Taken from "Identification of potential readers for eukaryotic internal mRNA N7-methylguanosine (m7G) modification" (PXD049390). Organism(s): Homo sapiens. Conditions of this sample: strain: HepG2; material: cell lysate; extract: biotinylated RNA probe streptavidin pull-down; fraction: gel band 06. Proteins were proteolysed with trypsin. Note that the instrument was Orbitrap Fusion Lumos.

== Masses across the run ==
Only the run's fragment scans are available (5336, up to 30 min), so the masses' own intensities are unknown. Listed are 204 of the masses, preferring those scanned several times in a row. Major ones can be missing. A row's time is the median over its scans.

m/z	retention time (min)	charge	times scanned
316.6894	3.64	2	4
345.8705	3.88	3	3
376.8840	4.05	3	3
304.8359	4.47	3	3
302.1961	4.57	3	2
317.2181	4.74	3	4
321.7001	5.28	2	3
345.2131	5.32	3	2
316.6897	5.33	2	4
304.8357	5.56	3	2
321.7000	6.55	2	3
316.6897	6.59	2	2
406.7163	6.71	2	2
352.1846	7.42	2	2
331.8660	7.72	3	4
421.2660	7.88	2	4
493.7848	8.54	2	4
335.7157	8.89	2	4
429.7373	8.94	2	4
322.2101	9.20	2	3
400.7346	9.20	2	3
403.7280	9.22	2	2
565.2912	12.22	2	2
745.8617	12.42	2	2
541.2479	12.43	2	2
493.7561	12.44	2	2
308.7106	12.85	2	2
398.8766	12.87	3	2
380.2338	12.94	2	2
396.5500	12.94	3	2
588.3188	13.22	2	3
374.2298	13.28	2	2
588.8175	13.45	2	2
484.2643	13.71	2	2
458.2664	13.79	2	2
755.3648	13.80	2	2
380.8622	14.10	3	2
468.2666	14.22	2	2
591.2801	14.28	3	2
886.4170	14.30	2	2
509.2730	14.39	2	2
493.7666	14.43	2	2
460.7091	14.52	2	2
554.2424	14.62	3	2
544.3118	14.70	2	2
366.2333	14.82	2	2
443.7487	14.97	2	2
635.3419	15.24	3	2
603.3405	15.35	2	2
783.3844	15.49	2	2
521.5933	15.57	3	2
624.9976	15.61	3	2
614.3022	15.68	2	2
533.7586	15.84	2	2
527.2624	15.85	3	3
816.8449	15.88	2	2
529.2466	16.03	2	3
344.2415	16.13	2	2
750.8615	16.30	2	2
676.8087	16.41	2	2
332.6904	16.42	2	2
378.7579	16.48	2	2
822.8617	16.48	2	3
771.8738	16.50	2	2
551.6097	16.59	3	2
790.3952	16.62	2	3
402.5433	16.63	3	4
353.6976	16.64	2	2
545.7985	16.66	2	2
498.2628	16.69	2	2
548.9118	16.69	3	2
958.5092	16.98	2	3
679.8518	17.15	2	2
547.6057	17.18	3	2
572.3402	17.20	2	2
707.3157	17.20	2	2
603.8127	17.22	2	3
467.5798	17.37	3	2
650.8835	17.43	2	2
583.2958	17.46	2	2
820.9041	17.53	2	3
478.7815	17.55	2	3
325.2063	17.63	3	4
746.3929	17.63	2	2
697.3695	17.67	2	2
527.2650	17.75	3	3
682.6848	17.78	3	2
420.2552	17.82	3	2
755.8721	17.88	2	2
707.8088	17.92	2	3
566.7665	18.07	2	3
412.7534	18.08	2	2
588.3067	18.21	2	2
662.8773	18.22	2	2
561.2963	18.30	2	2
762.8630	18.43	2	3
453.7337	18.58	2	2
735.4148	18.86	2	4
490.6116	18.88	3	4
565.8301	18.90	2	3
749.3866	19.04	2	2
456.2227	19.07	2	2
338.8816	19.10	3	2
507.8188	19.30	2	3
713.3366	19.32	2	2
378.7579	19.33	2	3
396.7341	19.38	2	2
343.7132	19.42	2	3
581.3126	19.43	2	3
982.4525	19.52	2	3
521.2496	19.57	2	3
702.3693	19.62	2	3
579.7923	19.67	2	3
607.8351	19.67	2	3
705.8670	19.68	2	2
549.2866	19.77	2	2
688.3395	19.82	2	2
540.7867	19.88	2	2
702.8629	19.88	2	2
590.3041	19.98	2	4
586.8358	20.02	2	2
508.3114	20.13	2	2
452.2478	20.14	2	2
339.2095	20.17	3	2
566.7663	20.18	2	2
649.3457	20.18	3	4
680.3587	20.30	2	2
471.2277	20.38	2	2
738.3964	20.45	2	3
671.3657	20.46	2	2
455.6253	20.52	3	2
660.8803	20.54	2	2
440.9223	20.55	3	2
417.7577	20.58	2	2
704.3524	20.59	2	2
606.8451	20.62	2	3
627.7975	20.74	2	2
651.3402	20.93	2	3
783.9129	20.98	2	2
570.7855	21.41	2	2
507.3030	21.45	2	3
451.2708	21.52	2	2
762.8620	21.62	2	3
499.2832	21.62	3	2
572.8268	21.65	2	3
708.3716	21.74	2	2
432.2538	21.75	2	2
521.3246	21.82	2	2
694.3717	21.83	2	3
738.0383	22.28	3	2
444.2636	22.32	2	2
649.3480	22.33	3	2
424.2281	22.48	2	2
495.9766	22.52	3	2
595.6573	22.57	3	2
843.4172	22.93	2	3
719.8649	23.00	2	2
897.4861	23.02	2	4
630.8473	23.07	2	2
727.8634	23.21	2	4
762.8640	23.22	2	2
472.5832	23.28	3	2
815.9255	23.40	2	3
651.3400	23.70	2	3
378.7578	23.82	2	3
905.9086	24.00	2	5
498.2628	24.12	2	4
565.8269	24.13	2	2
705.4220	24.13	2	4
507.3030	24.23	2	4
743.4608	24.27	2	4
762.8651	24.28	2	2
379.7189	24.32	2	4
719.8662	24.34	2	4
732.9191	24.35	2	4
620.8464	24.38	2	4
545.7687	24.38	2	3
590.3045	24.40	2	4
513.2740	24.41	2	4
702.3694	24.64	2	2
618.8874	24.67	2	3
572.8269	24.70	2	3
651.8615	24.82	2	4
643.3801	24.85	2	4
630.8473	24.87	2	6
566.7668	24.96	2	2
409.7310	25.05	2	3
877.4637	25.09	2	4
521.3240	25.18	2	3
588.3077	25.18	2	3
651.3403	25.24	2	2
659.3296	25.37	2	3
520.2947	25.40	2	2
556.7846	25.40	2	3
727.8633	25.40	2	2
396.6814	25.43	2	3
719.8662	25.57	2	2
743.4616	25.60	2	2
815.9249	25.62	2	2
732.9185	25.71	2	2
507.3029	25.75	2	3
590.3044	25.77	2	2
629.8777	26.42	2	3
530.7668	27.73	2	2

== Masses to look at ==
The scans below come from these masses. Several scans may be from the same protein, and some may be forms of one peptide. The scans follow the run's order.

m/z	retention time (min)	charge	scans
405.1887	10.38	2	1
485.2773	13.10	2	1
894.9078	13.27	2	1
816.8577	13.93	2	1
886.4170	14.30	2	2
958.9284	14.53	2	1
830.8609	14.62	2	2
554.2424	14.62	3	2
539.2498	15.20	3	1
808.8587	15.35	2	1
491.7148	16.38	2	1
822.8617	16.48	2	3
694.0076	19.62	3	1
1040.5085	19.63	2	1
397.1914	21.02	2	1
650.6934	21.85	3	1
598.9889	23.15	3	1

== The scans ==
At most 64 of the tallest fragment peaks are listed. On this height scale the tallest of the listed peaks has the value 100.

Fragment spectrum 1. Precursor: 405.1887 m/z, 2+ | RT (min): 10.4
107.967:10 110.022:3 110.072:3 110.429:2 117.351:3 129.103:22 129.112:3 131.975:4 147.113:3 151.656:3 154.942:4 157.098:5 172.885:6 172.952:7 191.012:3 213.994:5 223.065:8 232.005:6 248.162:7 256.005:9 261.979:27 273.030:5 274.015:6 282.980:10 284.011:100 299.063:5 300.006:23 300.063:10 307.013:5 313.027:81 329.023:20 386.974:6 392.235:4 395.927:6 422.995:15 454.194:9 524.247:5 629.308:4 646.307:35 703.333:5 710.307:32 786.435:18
Candidate: VGEM(ox)ETK, 90%
Protein: KH domain-containing RNA-binding protein QKI (QKI, Q96PU8)
Marked peaks: a2 at 129.103, y1 at 147.113, b2 at 157.098, y2 at 248.162, y4 at 524.247, y6-CH4SO at 646.307, y6 at 710.307

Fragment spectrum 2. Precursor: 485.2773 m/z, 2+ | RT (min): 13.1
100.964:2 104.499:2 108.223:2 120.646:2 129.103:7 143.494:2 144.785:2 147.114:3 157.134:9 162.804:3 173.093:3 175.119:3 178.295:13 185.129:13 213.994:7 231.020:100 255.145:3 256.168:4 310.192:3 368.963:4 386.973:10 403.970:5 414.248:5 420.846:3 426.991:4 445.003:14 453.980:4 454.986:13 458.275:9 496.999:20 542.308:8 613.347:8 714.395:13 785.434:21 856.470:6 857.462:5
Candidate: LAATAQAAPR, 99%
Protein: KH domain-containing RNA-binding protein QKI (QKI, Q96PU8)
Marked peaks: a2 at 157.134, y1 at 175.119, b2 at 185.129, y2-NH3 at 255.145, b3 at 256.168, y4 at 414.248, y5 at 542.308, y6 at 613.347, y7 at 714.395, y8 at 785.434, y9 at 856.470

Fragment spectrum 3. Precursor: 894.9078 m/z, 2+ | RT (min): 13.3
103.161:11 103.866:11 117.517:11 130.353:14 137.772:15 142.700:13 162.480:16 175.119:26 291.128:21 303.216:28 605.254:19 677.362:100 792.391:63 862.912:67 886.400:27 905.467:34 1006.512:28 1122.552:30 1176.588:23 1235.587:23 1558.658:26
Candidate: KDM(ox)YNDTLN(deam)GSTEKR, 99%
Protein: KH domain-containing RNA-binding protein QKI (QKI, Q96PU8)
Marked peaks: y1 at 175.119, y2 at 303.216, y6 at 677.362, y7 at 792.391, prec-CH4SO++ at 862.912, prec-NH3++ at 886.400, y8 at 905.467, y9 at 1006.512, y11 at 1235.587

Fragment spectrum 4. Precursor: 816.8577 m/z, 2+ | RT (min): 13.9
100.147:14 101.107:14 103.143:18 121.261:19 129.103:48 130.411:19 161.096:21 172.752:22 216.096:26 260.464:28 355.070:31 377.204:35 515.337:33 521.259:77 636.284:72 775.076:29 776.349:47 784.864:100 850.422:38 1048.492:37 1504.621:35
Relative to scan 3, the neutral mass is about 156.10 Da lighter. Moved by the same mass: scan 3's y6 to 521.259 (y5 here), y7 to 636.284 (y6 here), y9 to 850.422 (y8 here).
Candidate: KDM(ox)YNDTLN(deam)GSTEK, 90%
Protein: KH domain-containing RNA-binding protein QKI (QKI, Q96PU8)
Marked peaks: a1 at 101.107, y1-H2O at 129.103, y3 at 377.204, y5 at 521.259, y6 at 636.284, prec-CH4SO++ at 784.864, y8 at 850.422, y13 at 1504.621

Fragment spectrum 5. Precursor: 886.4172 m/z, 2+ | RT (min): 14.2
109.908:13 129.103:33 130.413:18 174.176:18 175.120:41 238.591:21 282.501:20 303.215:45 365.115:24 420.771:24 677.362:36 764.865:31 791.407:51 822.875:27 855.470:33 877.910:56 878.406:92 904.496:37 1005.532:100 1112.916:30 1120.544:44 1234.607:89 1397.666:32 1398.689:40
Against scan 3, the neutral mass is about 16.98 Da lighter. Recurring here: scan 3's y1, y2 and y6.
Candidate: KDMYNDTLNGSTEKR, 99%
Protein: KH domain-containing RNA-binding protein QKI (QKI, Q96PU8)
Marked peaks: y1 at 175.120, y2 at 303.215, y6 at 677.362, y13++ at 764.865, y7 at 791.407, prec-NH3++ at 877.910, prec-NH3++ isotope at 878.406, y8 at 904.496, y9 at 1005.532, y10 at 1120.544, y11 at 1234.607, y12 at 1397.666

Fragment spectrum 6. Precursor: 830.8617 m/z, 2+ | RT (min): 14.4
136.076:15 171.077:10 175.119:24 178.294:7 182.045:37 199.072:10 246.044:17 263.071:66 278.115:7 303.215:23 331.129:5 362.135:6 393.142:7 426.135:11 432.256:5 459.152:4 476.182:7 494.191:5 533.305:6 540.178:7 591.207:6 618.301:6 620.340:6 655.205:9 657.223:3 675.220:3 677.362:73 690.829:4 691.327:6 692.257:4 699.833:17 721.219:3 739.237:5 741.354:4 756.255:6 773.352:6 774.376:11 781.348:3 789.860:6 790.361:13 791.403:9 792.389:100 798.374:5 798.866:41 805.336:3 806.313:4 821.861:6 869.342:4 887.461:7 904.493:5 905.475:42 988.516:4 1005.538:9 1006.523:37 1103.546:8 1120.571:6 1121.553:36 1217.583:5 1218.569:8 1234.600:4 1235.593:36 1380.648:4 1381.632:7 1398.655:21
Compared with scan 3, the neutral mass is about 128.09 Da lighter. Recurring here: that scan's y1, y2, y6, y7, y8, y9 and y11.
Candidate: DM(ox)YNDTLN(deam)GSTEKR, 99%
Protein: KH domain-containing RNA-binding protein QKI (QKI, Q96PU8)
Marked peaks: imm Y at 136.076, y1 at 175.119, b2-CH4SO at 199.072, b2 at 263.071, internal-YN at 278.115, y2 at 303.215, internal-NDT at 331.129, b3-CH4SO at 362.135, internal-YND at 393.142, b3 at 426.135, y3 at 432.256, b4-CH4SO at 476.182, internal-YNDT at 494.191, y4 at 533.305, b4 at 540.178, b5-CH4SO at 591.207, y11++ at 618.301, y5 at 620.340, b5 at 655.205, y6 at 677.362, y12-H2O++ at 690.829, y12-H2O++ isotope at 691.327, b6-CH4SO at 692.257, y12++ at 699.833, y13-CH4SO++ at 741.354, b6 at 756.255, y13++ at 773.352, y7-H2O at 774.376, y7 at 792.389, prec-CH4SO++ at 798.866, b7-CH4SO at 805.336, prec-H2O++ at 821.861, b7 at 869.342, y8-H2O at 887.461, y8 at 905.475, y9-H2O at 988.516, y9 at 1006.523, y10-H2O at 1103.546, y10 at 1121.553, y11-H2O at 1217.583, y11-NH3 at 1218.569, y11 at 1235.593, y12-H2O at 1380.648, y12-NH3 at 1381.632, y12 at 1398.655

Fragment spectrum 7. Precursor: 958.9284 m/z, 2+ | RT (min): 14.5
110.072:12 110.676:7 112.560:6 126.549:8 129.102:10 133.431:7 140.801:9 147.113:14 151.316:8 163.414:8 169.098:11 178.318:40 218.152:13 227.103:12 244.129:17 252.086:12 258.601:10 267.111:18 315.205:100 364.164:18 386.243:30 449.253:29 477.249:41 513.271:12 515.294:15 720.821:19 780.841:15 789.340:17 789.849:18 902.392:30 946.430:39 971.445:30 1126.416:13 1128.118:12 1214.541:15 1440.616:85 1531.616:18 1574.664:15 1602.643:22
Candidate: LPEHPEGGEPEDDEAPAK, 99%
Protein: Cell growth-regulating nucleolar protein (LYAR, Q9NX58)
Marked peaks: imm H at 110.072, y1-H2O at 129.102, y1 at 147.113, internal-AP at 169.098, y2 at 218.152, internal-PE at 227.103, internal-EH at 267.111, y3 at 315.205, internal-PEH at 364.164, y4 at 386.243, a4 at 449.253, b4 at 477.249, y5 at 515.294, y14++ at 720.821, y15-NH3++ at 780.841, y15++ at 789.340, y17++ at 902.392, b9 at 946.430, y9 at 971.445, y12 at 1214.541, y14 at 1440.616, b14 at 1531.616, a15 at 1574.664, b15 at 1602.643

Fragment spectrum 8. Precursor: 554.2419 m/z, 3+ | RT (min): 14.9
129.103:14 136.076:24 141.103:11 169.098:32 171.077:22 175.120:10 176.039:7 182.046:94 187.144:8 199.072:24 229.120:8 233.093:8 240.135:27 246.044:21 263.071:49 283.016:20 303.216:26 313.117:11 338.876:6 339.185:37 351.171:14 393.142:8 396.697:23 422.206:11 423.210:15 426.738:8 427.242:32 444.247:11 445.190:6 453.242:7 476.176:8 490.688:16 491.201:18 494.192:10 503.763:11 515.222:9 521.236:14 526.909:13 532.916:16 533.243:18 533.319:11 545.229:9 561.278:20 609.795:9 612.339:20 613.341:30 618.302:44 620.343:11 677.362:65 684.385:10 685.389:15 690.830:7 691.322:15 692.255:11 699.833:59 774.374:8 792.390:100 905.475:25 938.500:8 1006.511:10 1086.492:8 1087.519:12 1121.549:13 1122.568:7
Same neutral mass as scan 6, in a different charge state and at about the same time. The peaks in common include scan 6's y2, y5, y6, y7, y8, y10, y11++ and y12++.
Candidate: DM(ox)YNDTLN(deam)GSTEKR, 99%
Protein: KH domain-containing RNA-binding protein QKI (QKI, Q96PU8)
Marked peaks: imm Y at 136.076, y1 at 175.120, b2-CH4SO at 199.072, internal-LN(deam) at 229.120, b2 at 263.071, y2 at 303.216, y6++ at 339.185, internal-YND at 393.142, y7++ at 396.697, y8++ at 453.242, internal-YNDT at 494.192, y9++ at 503.763, prec-CH4SO+++ at 532.916, y10++ at 561.278, y11++ at 618.302, y5 at 620.343, y6 at 677.362, y12-H2O++ at 690.830, y12-NH3++ at 691.322, b6-CH4SO at 692.255, y12++ at 699.833, y7-H2O at 774.374, y7 at 792.390, y8 at 905.475, y10 at 1121.549

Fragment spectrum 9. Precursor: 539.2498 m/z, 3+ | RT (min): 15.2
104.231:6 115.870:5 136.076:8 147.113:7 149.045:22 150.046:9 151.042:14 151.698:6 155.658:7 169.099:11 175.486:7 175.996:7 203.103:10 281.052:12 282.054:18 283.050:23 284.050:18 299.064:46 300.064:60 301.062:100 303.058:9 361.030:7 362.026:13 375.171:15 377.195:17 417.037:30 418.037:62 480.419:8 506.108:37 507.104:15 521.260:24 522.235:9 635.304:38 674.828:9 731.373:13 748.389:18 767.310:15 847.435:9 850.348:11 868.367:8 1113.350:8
Relative to scan 5, the neutral mass is about 156.09 Da lighter. Shifted by that mass: scan 5's y6 to 521.260 (y5 here), y7 to 635.304 (y6 here), y8 to 748.389 (y7 here).
Candidate: KDMYNDTLNGSTEK, 90%
Protein: KH domain-containing RNA-binding protein QKI (QKI, Q96PU8)
Marked peaks: imm Y at 136.076, y1 at 147.113, b3 at 375.171, y5 at 521.260, y6 at 635.304, y7 at 748.389, b6 at 767.310, b7-H2O at 850.348, b7 at 868.367

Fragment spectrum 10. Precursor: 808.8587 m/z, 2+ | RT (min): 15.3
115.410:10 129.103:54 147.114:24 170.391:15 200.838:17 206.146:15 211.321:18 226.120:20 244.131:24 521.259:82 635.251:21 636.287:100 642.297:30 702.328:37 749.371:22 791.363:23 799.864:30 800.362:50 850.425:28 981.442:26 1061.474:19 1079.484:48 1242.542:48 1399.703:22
Compared with scan 9, this peptide measures about 0.98 Da heavier. The peaks in common include that scan's y1 and y5. Shifted by that mass: scan 9's y6 to 636.287, y7 to 749.371.
Candidate: KDMYNDTLN(deam)GSTEK, 99%
Protein: KH domain-containing RNA-binding protein QKI (QKI, Q96PU8)
Marked peaks: y1-H2O at 129.103, y1 at 147.114, b2-H2O at 226.120, b2 at 244.131, y5 at 521.259, b5-NH3 at 635.251, y6 at 636.287, y7 at 749.371, prec-H2O++ at 799.864, prec-NH3++ at 800.362, y8 at 850.425, b8 at 981.442, y10-H2O at 1061.474, y10 at 1079.484, y11 at 1242.542

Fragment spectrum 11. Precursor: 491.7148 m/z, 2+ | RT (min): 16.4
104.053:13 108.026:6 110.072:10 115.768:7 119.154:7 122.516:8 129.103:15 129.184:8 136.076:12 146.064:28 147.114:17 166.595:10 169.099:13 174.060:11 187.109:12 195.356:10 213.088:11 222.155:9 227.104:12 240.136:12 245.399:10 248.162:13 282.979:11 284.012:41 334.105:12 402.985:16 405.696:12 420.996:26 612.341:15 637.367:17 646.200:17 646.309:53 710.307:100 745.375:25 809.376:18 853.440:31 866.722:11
Against scan 1, this peptide measures about 173.05 Da heavier. The peaks in common include that scan's y1, y2 and y6.
Candidate: (ac)-MVGEM(ox)ETK, 98%
Protein: KH domain-containing RNA-binding protein QKI (QKI, Q96PU8)
Marked peaks: imm M at 104.053, y1-H2O at 129.103, a1 at 146.064, y1 at 147.114, b1 at 174.060, y2 at 248.162, y6-CH4SO at 646.309, y6 at 710.307, y7-CH4SO at 745.375, y7 at 809.376

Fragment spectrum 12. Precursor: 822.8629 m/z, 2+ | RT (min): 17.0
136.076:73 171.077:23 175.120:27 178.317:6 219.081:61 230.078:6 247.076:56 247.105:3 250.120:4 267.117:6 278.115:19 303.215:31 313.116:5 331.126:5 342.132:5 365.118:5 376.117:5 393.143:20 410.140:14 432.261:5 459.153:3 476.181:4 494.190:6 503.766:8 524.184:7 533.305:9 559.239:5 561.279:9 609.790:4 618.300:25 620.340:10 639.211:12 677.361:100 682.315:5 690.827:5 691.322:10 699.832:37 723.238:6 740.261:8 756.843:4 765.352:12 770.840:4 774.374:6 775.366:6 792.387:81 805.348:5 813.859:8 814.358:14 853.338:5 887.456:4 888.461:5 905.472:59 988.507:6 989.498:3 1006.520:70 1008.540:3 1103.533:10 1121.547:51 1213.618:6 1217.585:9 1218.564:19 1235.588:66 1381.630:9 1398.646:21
Compared with scan 8, the neutral mass is about 15.99 Da lighter. Shared peaks include that scan's y6, y7, y8, y9++, y10, y10++, y11++ and y12++. Moved by the same mass: scan 8's b2 to 247.076.
Candidate: DMYNDTLN(deam)GSTEKR, 99%
Protein: KH domain-containing RNA-binding protein QKI (QKI, Q96PU8)
Marked peaks: imm Y at 136.076, y1 at 175.120, a2 at 219.081, internal-ND at 230.078, b2 at 247.076, internal-YN-CO at 250.120, internal-YN at 278.115, y2 at 303.215, internal-NDT-H2O at 313.116, internal-NDT at 331.126, internal-YND at 393.143, b3 at 410.140, y3 at 432.261, internal-YNDT at 494.190, y9++ at 503.766, b4 at 524.184, y4 at 533.305, y10++ at 561.279, y11-NH3++ at 609.790, y11++ at 618.300, y5 at 620.340, b5 at 639.211, y6 at 677.361, y12-H2O++ at 690.827, y12-NH3++ at 691.322, y12++ at 699.832, b6-NH3 at 723.238, b6 at 740.261, y13-NH3++ at 756.843, y13++ at 765.352, y7-H2O at 774.374, y7-NH3 at 775.366, y7 at 792.387, prec-H2O++ at 813.859, prec-NH3++ at 814.358, b7 at 853.338, y8-H2O at 887.456, y8 at 905.472, y9-H2O at 988.507, y9-NH3 at 989.498, y9 at 1006.520, y10-H2O at 1103.533, y10 at 1121.547, y11-H2O at 1217.585, y11-NH3 at 1218.564, y11 at 1235.588, y12-NH3 at 1381.630, y12 at 1398.646

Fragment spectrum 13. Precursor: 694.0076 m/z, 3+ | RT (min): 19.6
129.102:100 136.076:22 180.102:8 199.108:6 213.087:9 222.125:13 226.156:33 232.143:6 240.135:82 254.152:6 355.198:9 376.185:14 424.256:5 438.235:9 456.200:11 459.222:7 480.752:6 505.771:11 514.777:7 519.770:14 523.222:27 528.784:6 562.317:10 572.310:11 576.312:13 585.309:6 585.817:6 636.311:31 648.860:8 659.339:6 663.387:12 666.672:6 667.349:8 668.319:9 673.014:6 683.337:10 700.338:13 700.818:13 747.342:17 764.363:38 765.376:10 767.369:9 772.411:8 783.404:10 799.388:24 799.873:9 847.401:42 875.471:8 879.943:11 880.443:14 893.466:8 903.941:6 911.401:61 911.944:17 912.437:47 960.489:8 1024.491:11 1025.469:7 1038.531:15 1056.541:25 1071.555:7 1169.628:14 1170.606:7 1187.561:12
Candidate: EKPKPTPDYLM(ox)QLM(ox)NDK, 99%
Protein: KH domain-containing RNA-binding protein QKI (QKI, Q96PU8)
Marked peaks: y1-H2O at 129.102, imm Y at 136.076, internal-PT at 199.108, internal-PD at 213.087, internal-KP at 226.156, b2-H2O at 240.135, b3 at 355.198, y3 at 376.185, internal-PKPT at 424.256, b8-H2O++ at 438.235, y7++ at 456.200, y4-CH4SO at 459.222, b9-H2O++ at 519.770, y4 at 523.222, y5-CH4SO at 572.310, b10-H2O++ at 576.312, b10++ at 585.309, y5 at 636.311, b6-H2O at 663.387, y6-NH3 at 747.342, y6 at 764.363, y7-CH4SO at 847.401, b8-H2O at 875.471, y15-CH4SO++ at 879.943, y15-CH4SO++ isotope at 880.443, b8 at 893.466, y7 at 911.401, y15++ at 911.944, y8-CH4SO at 960.489, y8 at 1024.491, b9-H2O at 1038.531, b9 at 1056.541, b10 at 1169.628, y9 at 1187.561

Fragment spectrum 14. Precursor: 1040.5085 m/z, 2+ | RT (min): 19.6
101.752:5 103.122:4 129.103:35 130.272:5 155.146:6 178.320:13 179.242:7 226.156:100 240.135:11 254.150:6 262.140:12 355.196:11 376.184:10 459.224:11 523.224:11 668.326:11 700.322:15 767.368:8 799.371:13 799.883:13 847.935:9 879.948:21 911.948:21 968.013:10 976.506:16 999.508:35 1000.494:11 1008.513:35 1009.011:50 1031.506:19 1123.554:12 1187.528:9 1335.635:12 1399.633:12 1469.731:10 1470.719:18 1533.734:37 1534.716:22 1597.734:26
The same neutral mass as scan 13, at another charge and at about the same time. The peaks in common include that scan's b3, y3, y4 and y15++.
Candidate: EKPKPTPDYLM(ox)QLM(ox)NDK, 99%
Protein: KH domain-containing RNA-binding protein QKI (QKI, Q96PU8)
Marked peaks: y1-H2O at 129.103, b2-H2O at 240.135, y2 at 262.140, b3 at 355.196, y3 at 376.184, y4-CH4SO at 459.224, y4 at 523.224, y11++ at 700.322, y13-CH4SO++ at 767.368, y13++ at 799.371, y15-CH4SO++ at 879.948, y15++ at 911.948, prec-CH4SO++ at 1008.513, prec-CH4SO++ isotope at 1009.011, prec-H2O++ at 1031.506, y9-CH4SO at 1123.554, y9 at 1187.528, y11-CH4SO at 1335.635, y11 at 1399.633, y13-CH4SO at 1533.734, y13 at 1597.734

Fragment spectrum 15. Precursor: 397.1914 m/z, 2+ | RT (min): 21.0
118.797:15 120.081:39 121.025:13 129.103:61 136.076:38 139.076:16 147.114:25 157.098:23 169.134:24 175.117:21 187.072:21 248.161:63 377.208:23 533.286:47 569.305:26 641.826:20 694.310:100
Relative to scan 1, this peptide measures about 15.99 Da lighter. The peaks in common include that scan's b2, y1 and y2. Moved by the same mass: that scan's y6 to 694.310.
Candidate: VGEMETK, 98%
Protein: KH domain-containing RNA-binding protein QKI (QKI, Q96PU8)
Marked peaks: a2 at 129.103, y1 at 147.114, b2 at 157.098, internal-GE at 187.072, y2 at 248.161, y3 at 377.208, y6 at 694.310

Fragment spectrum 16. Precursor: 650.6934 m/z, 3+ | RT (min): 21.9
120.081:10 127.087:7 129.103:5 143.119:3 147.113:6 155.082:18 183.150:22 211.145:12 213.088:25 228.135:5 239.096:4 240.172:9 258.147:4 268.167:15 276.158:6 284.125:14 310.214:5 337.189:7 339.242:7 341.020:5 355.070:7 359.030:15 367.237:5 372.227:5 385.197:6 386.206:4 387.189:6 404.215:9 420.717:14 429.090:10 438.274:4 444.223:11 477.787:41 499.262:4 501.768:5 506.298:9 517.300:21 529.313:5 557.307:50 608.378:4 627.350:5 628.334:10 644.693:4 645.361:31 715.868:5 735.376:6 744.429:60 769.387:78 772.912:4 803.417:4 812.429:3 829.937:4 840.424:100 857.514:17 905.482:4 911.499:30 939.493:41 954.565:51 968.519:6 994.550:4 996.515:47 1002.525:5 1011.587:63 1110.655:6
Candidate: RSAELPDAVGPIVQLQEK, 99%
Protein: KH domain-containing RNA-binding protein QKI (QKI, Q96PU8)
Marked peaks: internal-GP-CO at 127.087, y1-H2O at 129.103, y1 at 147.113, internal-GP at 155.082, internal-LP-CO at 183.150, internal-LP at 211.145, internal-PD at 213.088, internal-VQ at 228.135, y2-H2O at 258.147, internal-GPI at 268.167, y2 at 276.158, internal-PDA at 284.125, internal-PIV at 310.214, internal-VGPI at 367.237, b7++ at 385.197, y3-H2O at 386.206, y3-NH3 at 387.189, y3 at 404.215, b8++ at 420.717, internal-PIVQ at 438.274, b4 at 444.223, y8++ at 477.787, y9++ at 506.298, y4 at 517.300, a5 at 529.313, b5 at 557.307, y5-H2O at 627.350, y5-NH3 at 628.334, prec-H2O+++ at 644.693, y5 at 645.361, y6 at 744.429, b7 at 769.387, a8 at 812.429, b8 at 840.424, y7 at 857.514, a9 at 911.499, b9 at 939.493, y8 at 954.565, a10 at 968.519, b10 at 996.515, y9 at 1011.587, y10 at 1110.655

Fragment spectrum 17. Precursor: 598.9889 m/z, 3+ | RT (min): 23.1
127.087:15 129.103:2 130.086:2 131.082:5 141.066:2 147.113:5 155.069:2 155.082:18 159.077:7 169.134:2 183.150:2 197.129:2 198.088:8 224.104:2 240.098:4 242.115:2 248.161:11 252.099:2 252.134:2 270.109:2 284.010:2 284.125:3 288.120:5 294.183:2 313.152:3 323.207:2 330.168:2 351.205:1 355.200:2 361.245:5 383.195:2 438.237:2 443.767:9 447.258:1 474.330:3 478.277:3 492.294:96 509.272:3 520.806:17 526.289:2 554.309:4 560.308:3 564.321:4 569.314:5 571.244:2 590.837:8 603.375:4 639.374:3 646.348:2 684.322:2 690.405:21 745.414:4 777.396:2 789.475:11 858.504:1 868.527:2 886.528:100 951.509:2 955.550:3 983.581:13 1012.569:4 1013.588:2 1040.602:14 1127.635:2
Candidate: SAELPDAVGPIVQ(deam)LQEK, 55%; alternatively SAELPDAVGPIVQLQ(deam)EK, 30%
Positional isomers that this scan does not fully resolve.
Protein: KH domain-containing RNA-binding protein QKI (QKI, Q96PU8)
Marked peaks, assuming the first: y1-H2O at 129.103, y1-NH3 at 130.086, a2 at 131.082, b2-H2O at 141.066, y1 at 147.113, b2 at 159.077, b3-H2O at 270.109, b3 at 288.120, b4-H2O at 383.195, y8++ at 478.277, y5 at 646.348, b7 at 684.322, y6 at 745.414, y7 at 858.504, y8 at 955.550, y9 at 1012.569

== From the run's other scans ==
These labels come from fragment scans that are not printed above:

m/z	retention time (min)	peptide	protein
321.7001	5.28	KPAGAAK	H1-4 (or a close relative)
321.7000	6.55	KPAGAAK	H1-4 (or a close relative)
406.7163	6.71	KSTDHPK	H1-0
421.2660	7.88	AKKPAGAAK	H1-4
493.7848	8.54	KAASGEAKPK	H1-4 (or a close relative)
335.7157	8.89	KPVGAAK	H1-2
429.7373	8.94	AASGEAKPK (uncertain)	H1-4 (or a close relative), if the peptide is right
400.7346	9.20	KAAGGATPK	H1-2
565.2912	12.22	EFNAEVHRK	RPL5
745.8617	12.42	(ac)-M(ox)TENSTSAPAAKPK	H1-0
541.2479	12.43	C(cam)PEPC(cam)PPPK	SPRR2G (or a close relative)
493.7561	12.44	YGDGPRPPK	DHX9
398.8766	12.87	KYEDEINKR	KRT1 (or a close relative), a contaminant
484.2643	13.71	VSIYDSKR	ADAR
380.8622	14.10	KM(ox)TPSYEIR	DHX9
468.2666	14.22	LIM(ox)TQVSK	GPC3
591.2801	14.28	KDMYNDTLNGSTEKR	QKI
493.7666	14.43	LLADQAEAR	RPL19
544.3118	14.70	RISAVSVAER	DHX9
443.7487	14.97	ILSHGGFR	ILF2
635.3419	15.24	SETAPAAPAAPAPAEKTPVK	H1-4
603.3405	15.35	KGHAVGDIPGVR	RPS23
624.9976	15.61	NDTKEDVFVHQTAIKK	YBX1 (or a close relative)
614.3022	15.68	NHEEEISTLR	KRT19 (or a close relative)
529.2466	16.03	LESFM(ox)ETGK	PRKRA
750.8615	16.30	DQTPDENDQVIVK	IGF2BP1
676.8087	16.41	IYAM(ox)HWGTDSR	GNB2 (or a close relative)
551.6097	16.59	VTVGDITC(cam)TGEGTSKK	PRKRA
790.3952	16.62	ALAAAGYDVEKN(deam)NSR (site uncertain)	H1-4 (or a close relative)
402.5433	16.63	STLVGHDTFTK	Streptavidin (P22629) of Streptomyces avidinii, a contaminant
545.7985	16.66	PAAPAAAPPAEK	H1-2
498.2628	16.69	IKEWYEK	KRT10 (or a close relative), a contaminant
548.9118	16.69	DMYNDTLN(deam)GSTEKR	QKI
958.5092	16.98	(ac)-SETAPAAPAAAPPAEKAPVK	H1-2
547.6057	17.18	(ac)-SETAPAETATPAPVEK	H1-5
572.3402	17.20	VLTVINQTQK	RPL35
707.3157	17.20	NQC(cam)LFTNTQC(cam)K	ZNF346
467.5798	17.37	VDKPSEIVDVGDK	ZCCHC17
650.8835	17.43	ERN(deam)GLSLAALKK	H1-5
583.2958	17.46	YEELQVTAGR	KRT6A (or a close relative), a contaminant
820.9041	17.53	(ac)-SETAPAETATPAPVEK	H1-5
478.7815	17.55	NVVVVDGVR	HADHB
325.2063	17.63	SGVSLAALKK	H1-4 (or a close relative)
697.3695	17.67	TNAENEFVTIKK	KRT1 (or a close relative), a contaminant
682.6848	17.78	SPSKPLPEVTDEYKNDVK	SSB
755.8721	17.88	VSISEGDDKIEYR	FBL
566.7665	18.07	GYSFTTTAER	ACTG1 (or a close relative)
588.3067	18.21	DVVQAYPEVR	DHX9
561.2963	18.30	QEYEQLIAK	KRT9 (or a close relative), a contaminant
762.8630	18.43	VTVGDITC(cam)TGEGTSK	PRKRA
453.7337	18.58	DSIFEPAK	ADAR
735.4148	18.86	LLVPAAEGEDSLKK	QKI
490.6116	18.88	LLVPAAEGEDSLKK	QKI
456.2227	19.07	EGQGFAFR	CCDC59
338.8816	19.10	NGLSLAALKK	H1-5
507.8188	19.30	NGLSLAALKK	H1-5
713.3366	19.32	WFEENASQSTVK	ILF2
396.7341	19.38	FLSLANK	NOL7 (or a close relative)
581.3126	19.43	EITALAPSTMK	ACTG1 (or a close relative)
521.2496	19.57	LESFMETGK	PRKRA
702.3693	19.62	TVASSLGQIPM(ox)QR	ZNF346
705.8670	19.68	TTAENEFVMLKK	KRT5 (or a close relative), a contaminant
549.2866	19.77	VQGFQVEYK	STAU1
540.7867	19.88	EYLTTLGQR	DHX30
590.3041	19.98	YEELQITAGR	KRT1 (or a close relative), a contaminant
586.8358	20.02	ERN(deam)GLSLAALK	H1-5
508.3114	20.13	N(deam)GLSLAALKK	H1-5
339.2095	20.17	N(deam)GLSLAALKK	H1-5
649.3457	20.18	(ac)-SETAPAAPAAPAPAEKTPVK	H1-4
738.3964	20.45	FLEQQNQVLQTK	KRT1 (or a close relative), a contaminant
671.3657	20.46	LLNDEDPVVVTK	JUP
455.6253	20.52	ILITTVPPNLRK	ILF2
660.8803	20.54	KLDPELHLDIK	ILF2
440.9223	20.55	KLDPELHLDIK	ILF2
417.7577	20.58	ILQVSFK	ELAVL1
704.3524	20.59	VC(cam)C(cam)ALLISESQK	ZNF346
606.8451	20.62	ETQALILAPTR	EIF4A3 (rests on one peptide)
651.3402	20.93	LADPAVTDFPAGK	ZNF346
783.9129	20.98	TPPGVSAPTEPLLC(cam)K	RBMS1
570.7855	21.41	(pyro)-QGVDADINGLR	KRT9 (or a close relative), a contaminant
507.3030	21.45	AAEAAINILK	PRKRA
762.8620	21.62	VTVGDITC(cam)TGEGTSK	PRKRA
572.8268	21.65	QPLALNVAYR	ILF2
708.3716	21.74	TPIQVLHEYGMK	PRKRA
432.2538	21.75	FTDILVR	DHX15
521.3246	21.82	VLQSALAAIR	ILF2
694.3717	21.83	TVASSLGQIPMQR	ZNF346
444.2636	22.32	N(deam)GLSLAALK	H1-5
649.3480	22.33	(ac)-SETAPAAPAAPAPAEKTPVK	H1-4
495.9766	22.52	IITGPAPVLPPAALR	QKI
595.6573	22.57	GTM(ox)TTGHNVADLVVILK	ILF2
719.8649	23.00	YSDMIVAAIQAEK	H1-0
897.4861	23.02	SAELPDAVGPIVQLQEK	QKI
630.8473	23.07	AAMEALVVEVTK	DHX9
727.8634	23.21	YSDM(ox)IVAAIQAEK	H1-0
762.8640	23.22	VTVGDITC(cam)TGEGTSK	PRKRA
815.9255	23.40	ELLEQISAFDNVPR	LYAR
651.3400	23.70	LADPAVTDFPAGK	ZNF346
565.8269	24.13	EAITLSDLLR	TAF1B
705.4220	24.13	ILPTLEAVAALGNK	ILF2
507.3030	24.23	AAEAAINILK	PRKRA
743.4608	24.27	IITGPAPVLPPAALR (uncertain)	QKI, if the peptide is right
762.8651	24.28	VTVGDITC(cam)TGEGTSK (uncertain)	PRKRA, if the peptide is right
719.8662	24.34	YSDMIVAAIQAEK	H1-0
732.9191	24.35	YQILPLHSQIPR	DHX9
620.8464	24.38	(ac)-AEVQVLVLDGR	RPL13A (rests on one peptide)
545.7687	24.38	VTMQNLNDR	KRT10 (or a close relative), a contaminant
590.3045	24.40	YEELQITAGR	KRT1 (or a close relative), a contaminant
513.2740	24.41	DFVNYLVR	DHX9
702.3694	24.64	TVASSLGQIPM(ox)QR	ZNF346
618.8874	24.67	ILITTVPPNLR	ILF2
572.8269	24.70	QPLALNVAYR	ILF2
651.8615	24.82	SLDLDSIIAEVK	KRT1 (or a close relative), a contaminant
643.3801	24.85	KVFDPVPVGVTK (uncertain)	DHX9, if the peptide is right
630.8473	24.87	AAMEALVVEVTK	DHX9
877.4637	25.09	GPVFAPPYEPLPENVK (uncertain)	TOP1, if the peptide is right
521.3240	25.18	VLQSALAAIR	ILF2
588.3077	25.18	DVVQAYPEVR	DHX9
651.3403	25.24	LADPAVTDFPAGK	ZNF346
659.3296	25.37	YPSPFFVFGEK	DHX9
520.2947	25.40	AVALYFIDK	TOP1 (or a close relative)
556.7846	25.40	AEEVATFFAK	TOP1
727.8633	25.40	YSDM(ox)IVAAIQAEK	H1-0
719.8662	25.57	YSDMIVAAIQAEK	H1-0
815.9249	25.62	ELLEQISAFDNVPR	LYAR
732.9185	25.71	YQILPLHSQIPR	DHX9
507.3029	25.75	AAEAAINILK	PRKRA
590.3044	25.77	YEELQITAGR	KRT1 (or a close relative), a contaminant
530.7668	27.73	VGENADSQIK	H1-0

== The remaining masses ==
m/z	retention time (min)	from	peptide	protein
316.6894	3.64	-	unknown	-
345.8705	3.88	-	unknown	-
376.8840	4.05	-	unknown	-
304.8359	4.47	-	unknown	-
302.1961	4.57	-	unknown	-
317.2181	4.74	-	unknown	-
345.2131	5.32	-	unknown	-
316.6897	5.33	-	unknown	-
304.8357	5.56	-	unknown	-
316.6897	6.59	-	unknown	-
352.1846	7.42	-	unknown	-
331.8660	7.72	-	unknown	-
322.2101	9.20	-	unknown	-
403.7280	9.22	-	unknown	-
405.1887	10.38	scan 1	VGEM(ox)ETK	QKI
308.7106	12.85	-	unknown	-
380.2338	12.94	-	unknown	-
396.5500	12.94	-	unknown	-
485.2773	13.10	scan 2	LAATAQAAPR	QKI
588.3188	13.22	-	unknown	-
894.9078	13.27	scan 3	KDM(ox)YNDTLN(deam)GSTEKR	QKI
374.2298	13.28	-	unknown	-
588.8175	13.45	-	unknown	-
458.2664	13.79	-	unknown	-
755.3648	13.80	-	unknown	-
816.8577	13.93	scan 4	KDM(ox)YNDTLN(deam)GSTEK	QKI
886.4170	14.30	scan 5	KDMYNDTLNGSTEKR	QKI
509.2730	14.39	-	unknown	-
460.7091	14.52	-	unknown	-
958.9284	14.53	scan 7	LPEHPEGGEPEDDEAPAK	LYAR
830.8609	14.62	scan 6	DM(ox)YNDTLN(deam)GSTEKR	QKI
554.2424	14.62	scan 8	DM(ox)YNDTLN(deam)GSTEKR	QKI
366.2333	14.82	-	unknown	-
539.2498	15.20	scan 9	KDMYNDTLNGSTEK	QKI
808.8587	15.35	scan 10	KDMYNDTLN(deam)GSTEK	QKI
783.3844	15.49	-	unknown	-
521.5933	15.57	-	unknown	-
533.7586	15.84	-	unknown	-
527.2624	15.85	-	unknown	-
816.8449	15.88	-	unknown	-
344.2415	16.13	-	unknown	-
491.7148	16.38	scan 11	(ac)-MVGEM(ox)ETK	QKI
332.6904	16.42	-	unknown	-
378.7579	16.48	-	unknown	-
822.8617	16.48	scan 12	DMYNDTLN(deam)GSTEKR	QKI
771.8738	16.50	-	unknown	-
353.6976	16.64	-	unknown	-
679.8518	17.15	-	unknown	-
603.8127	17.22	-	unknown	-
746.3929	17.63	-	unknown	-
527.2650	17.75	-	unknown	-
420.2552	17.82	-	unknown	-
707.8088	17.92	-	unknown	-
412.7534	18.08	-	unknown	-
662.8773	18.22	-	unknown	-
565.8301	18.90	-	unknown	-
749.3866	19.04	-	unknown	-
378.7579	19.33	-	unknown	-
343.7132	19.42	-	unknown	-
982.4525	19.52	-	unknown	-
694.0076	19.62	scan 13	EKPKPTPDYLM(ox)QLM(ox)NDK	QKI
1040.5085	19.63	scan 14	EKPKPTPDYLM(ox)QLM(ox)NDK	QKI
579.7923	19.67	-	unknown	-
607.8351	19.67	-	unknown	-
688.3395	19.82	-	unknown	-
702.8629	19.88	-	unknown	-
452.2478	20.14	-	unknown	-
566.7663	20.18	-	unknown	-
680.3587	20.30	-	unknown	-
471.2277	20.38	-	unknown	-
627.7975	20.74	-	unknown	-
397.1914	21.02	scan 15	VGEMETK	QKI
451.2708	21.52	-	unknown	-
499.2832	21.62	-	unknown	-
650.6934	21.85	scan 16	RSAELPDAVGPIVQLQEK	QKI
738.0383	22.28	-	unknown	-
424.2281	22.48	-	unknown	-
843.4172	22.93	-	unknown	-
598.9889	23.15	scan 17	SAELPDAVGPIVQ(deam)LQEK (site uncertain)	QKI
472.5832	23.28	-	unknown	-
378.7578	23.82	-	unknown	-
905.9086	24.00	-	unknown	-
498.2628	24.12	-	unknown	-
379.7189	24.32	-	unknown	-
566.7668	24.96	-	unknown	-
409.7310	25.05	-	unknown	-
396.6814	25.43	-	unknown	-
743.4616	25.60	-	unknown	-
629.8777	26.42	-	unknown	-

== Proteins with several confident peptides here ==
- Scans 1, 2, 3, 4, 5, 6, 8, 9, 10, 11, 12, 13, 14, 15, 16 and 17: 9 peptides of KH domain-containing RNA-binding protein QKI (QKI, Q96PU8). These scans cover residues 1-25, 54-85 and 218-227 of its 341 residues.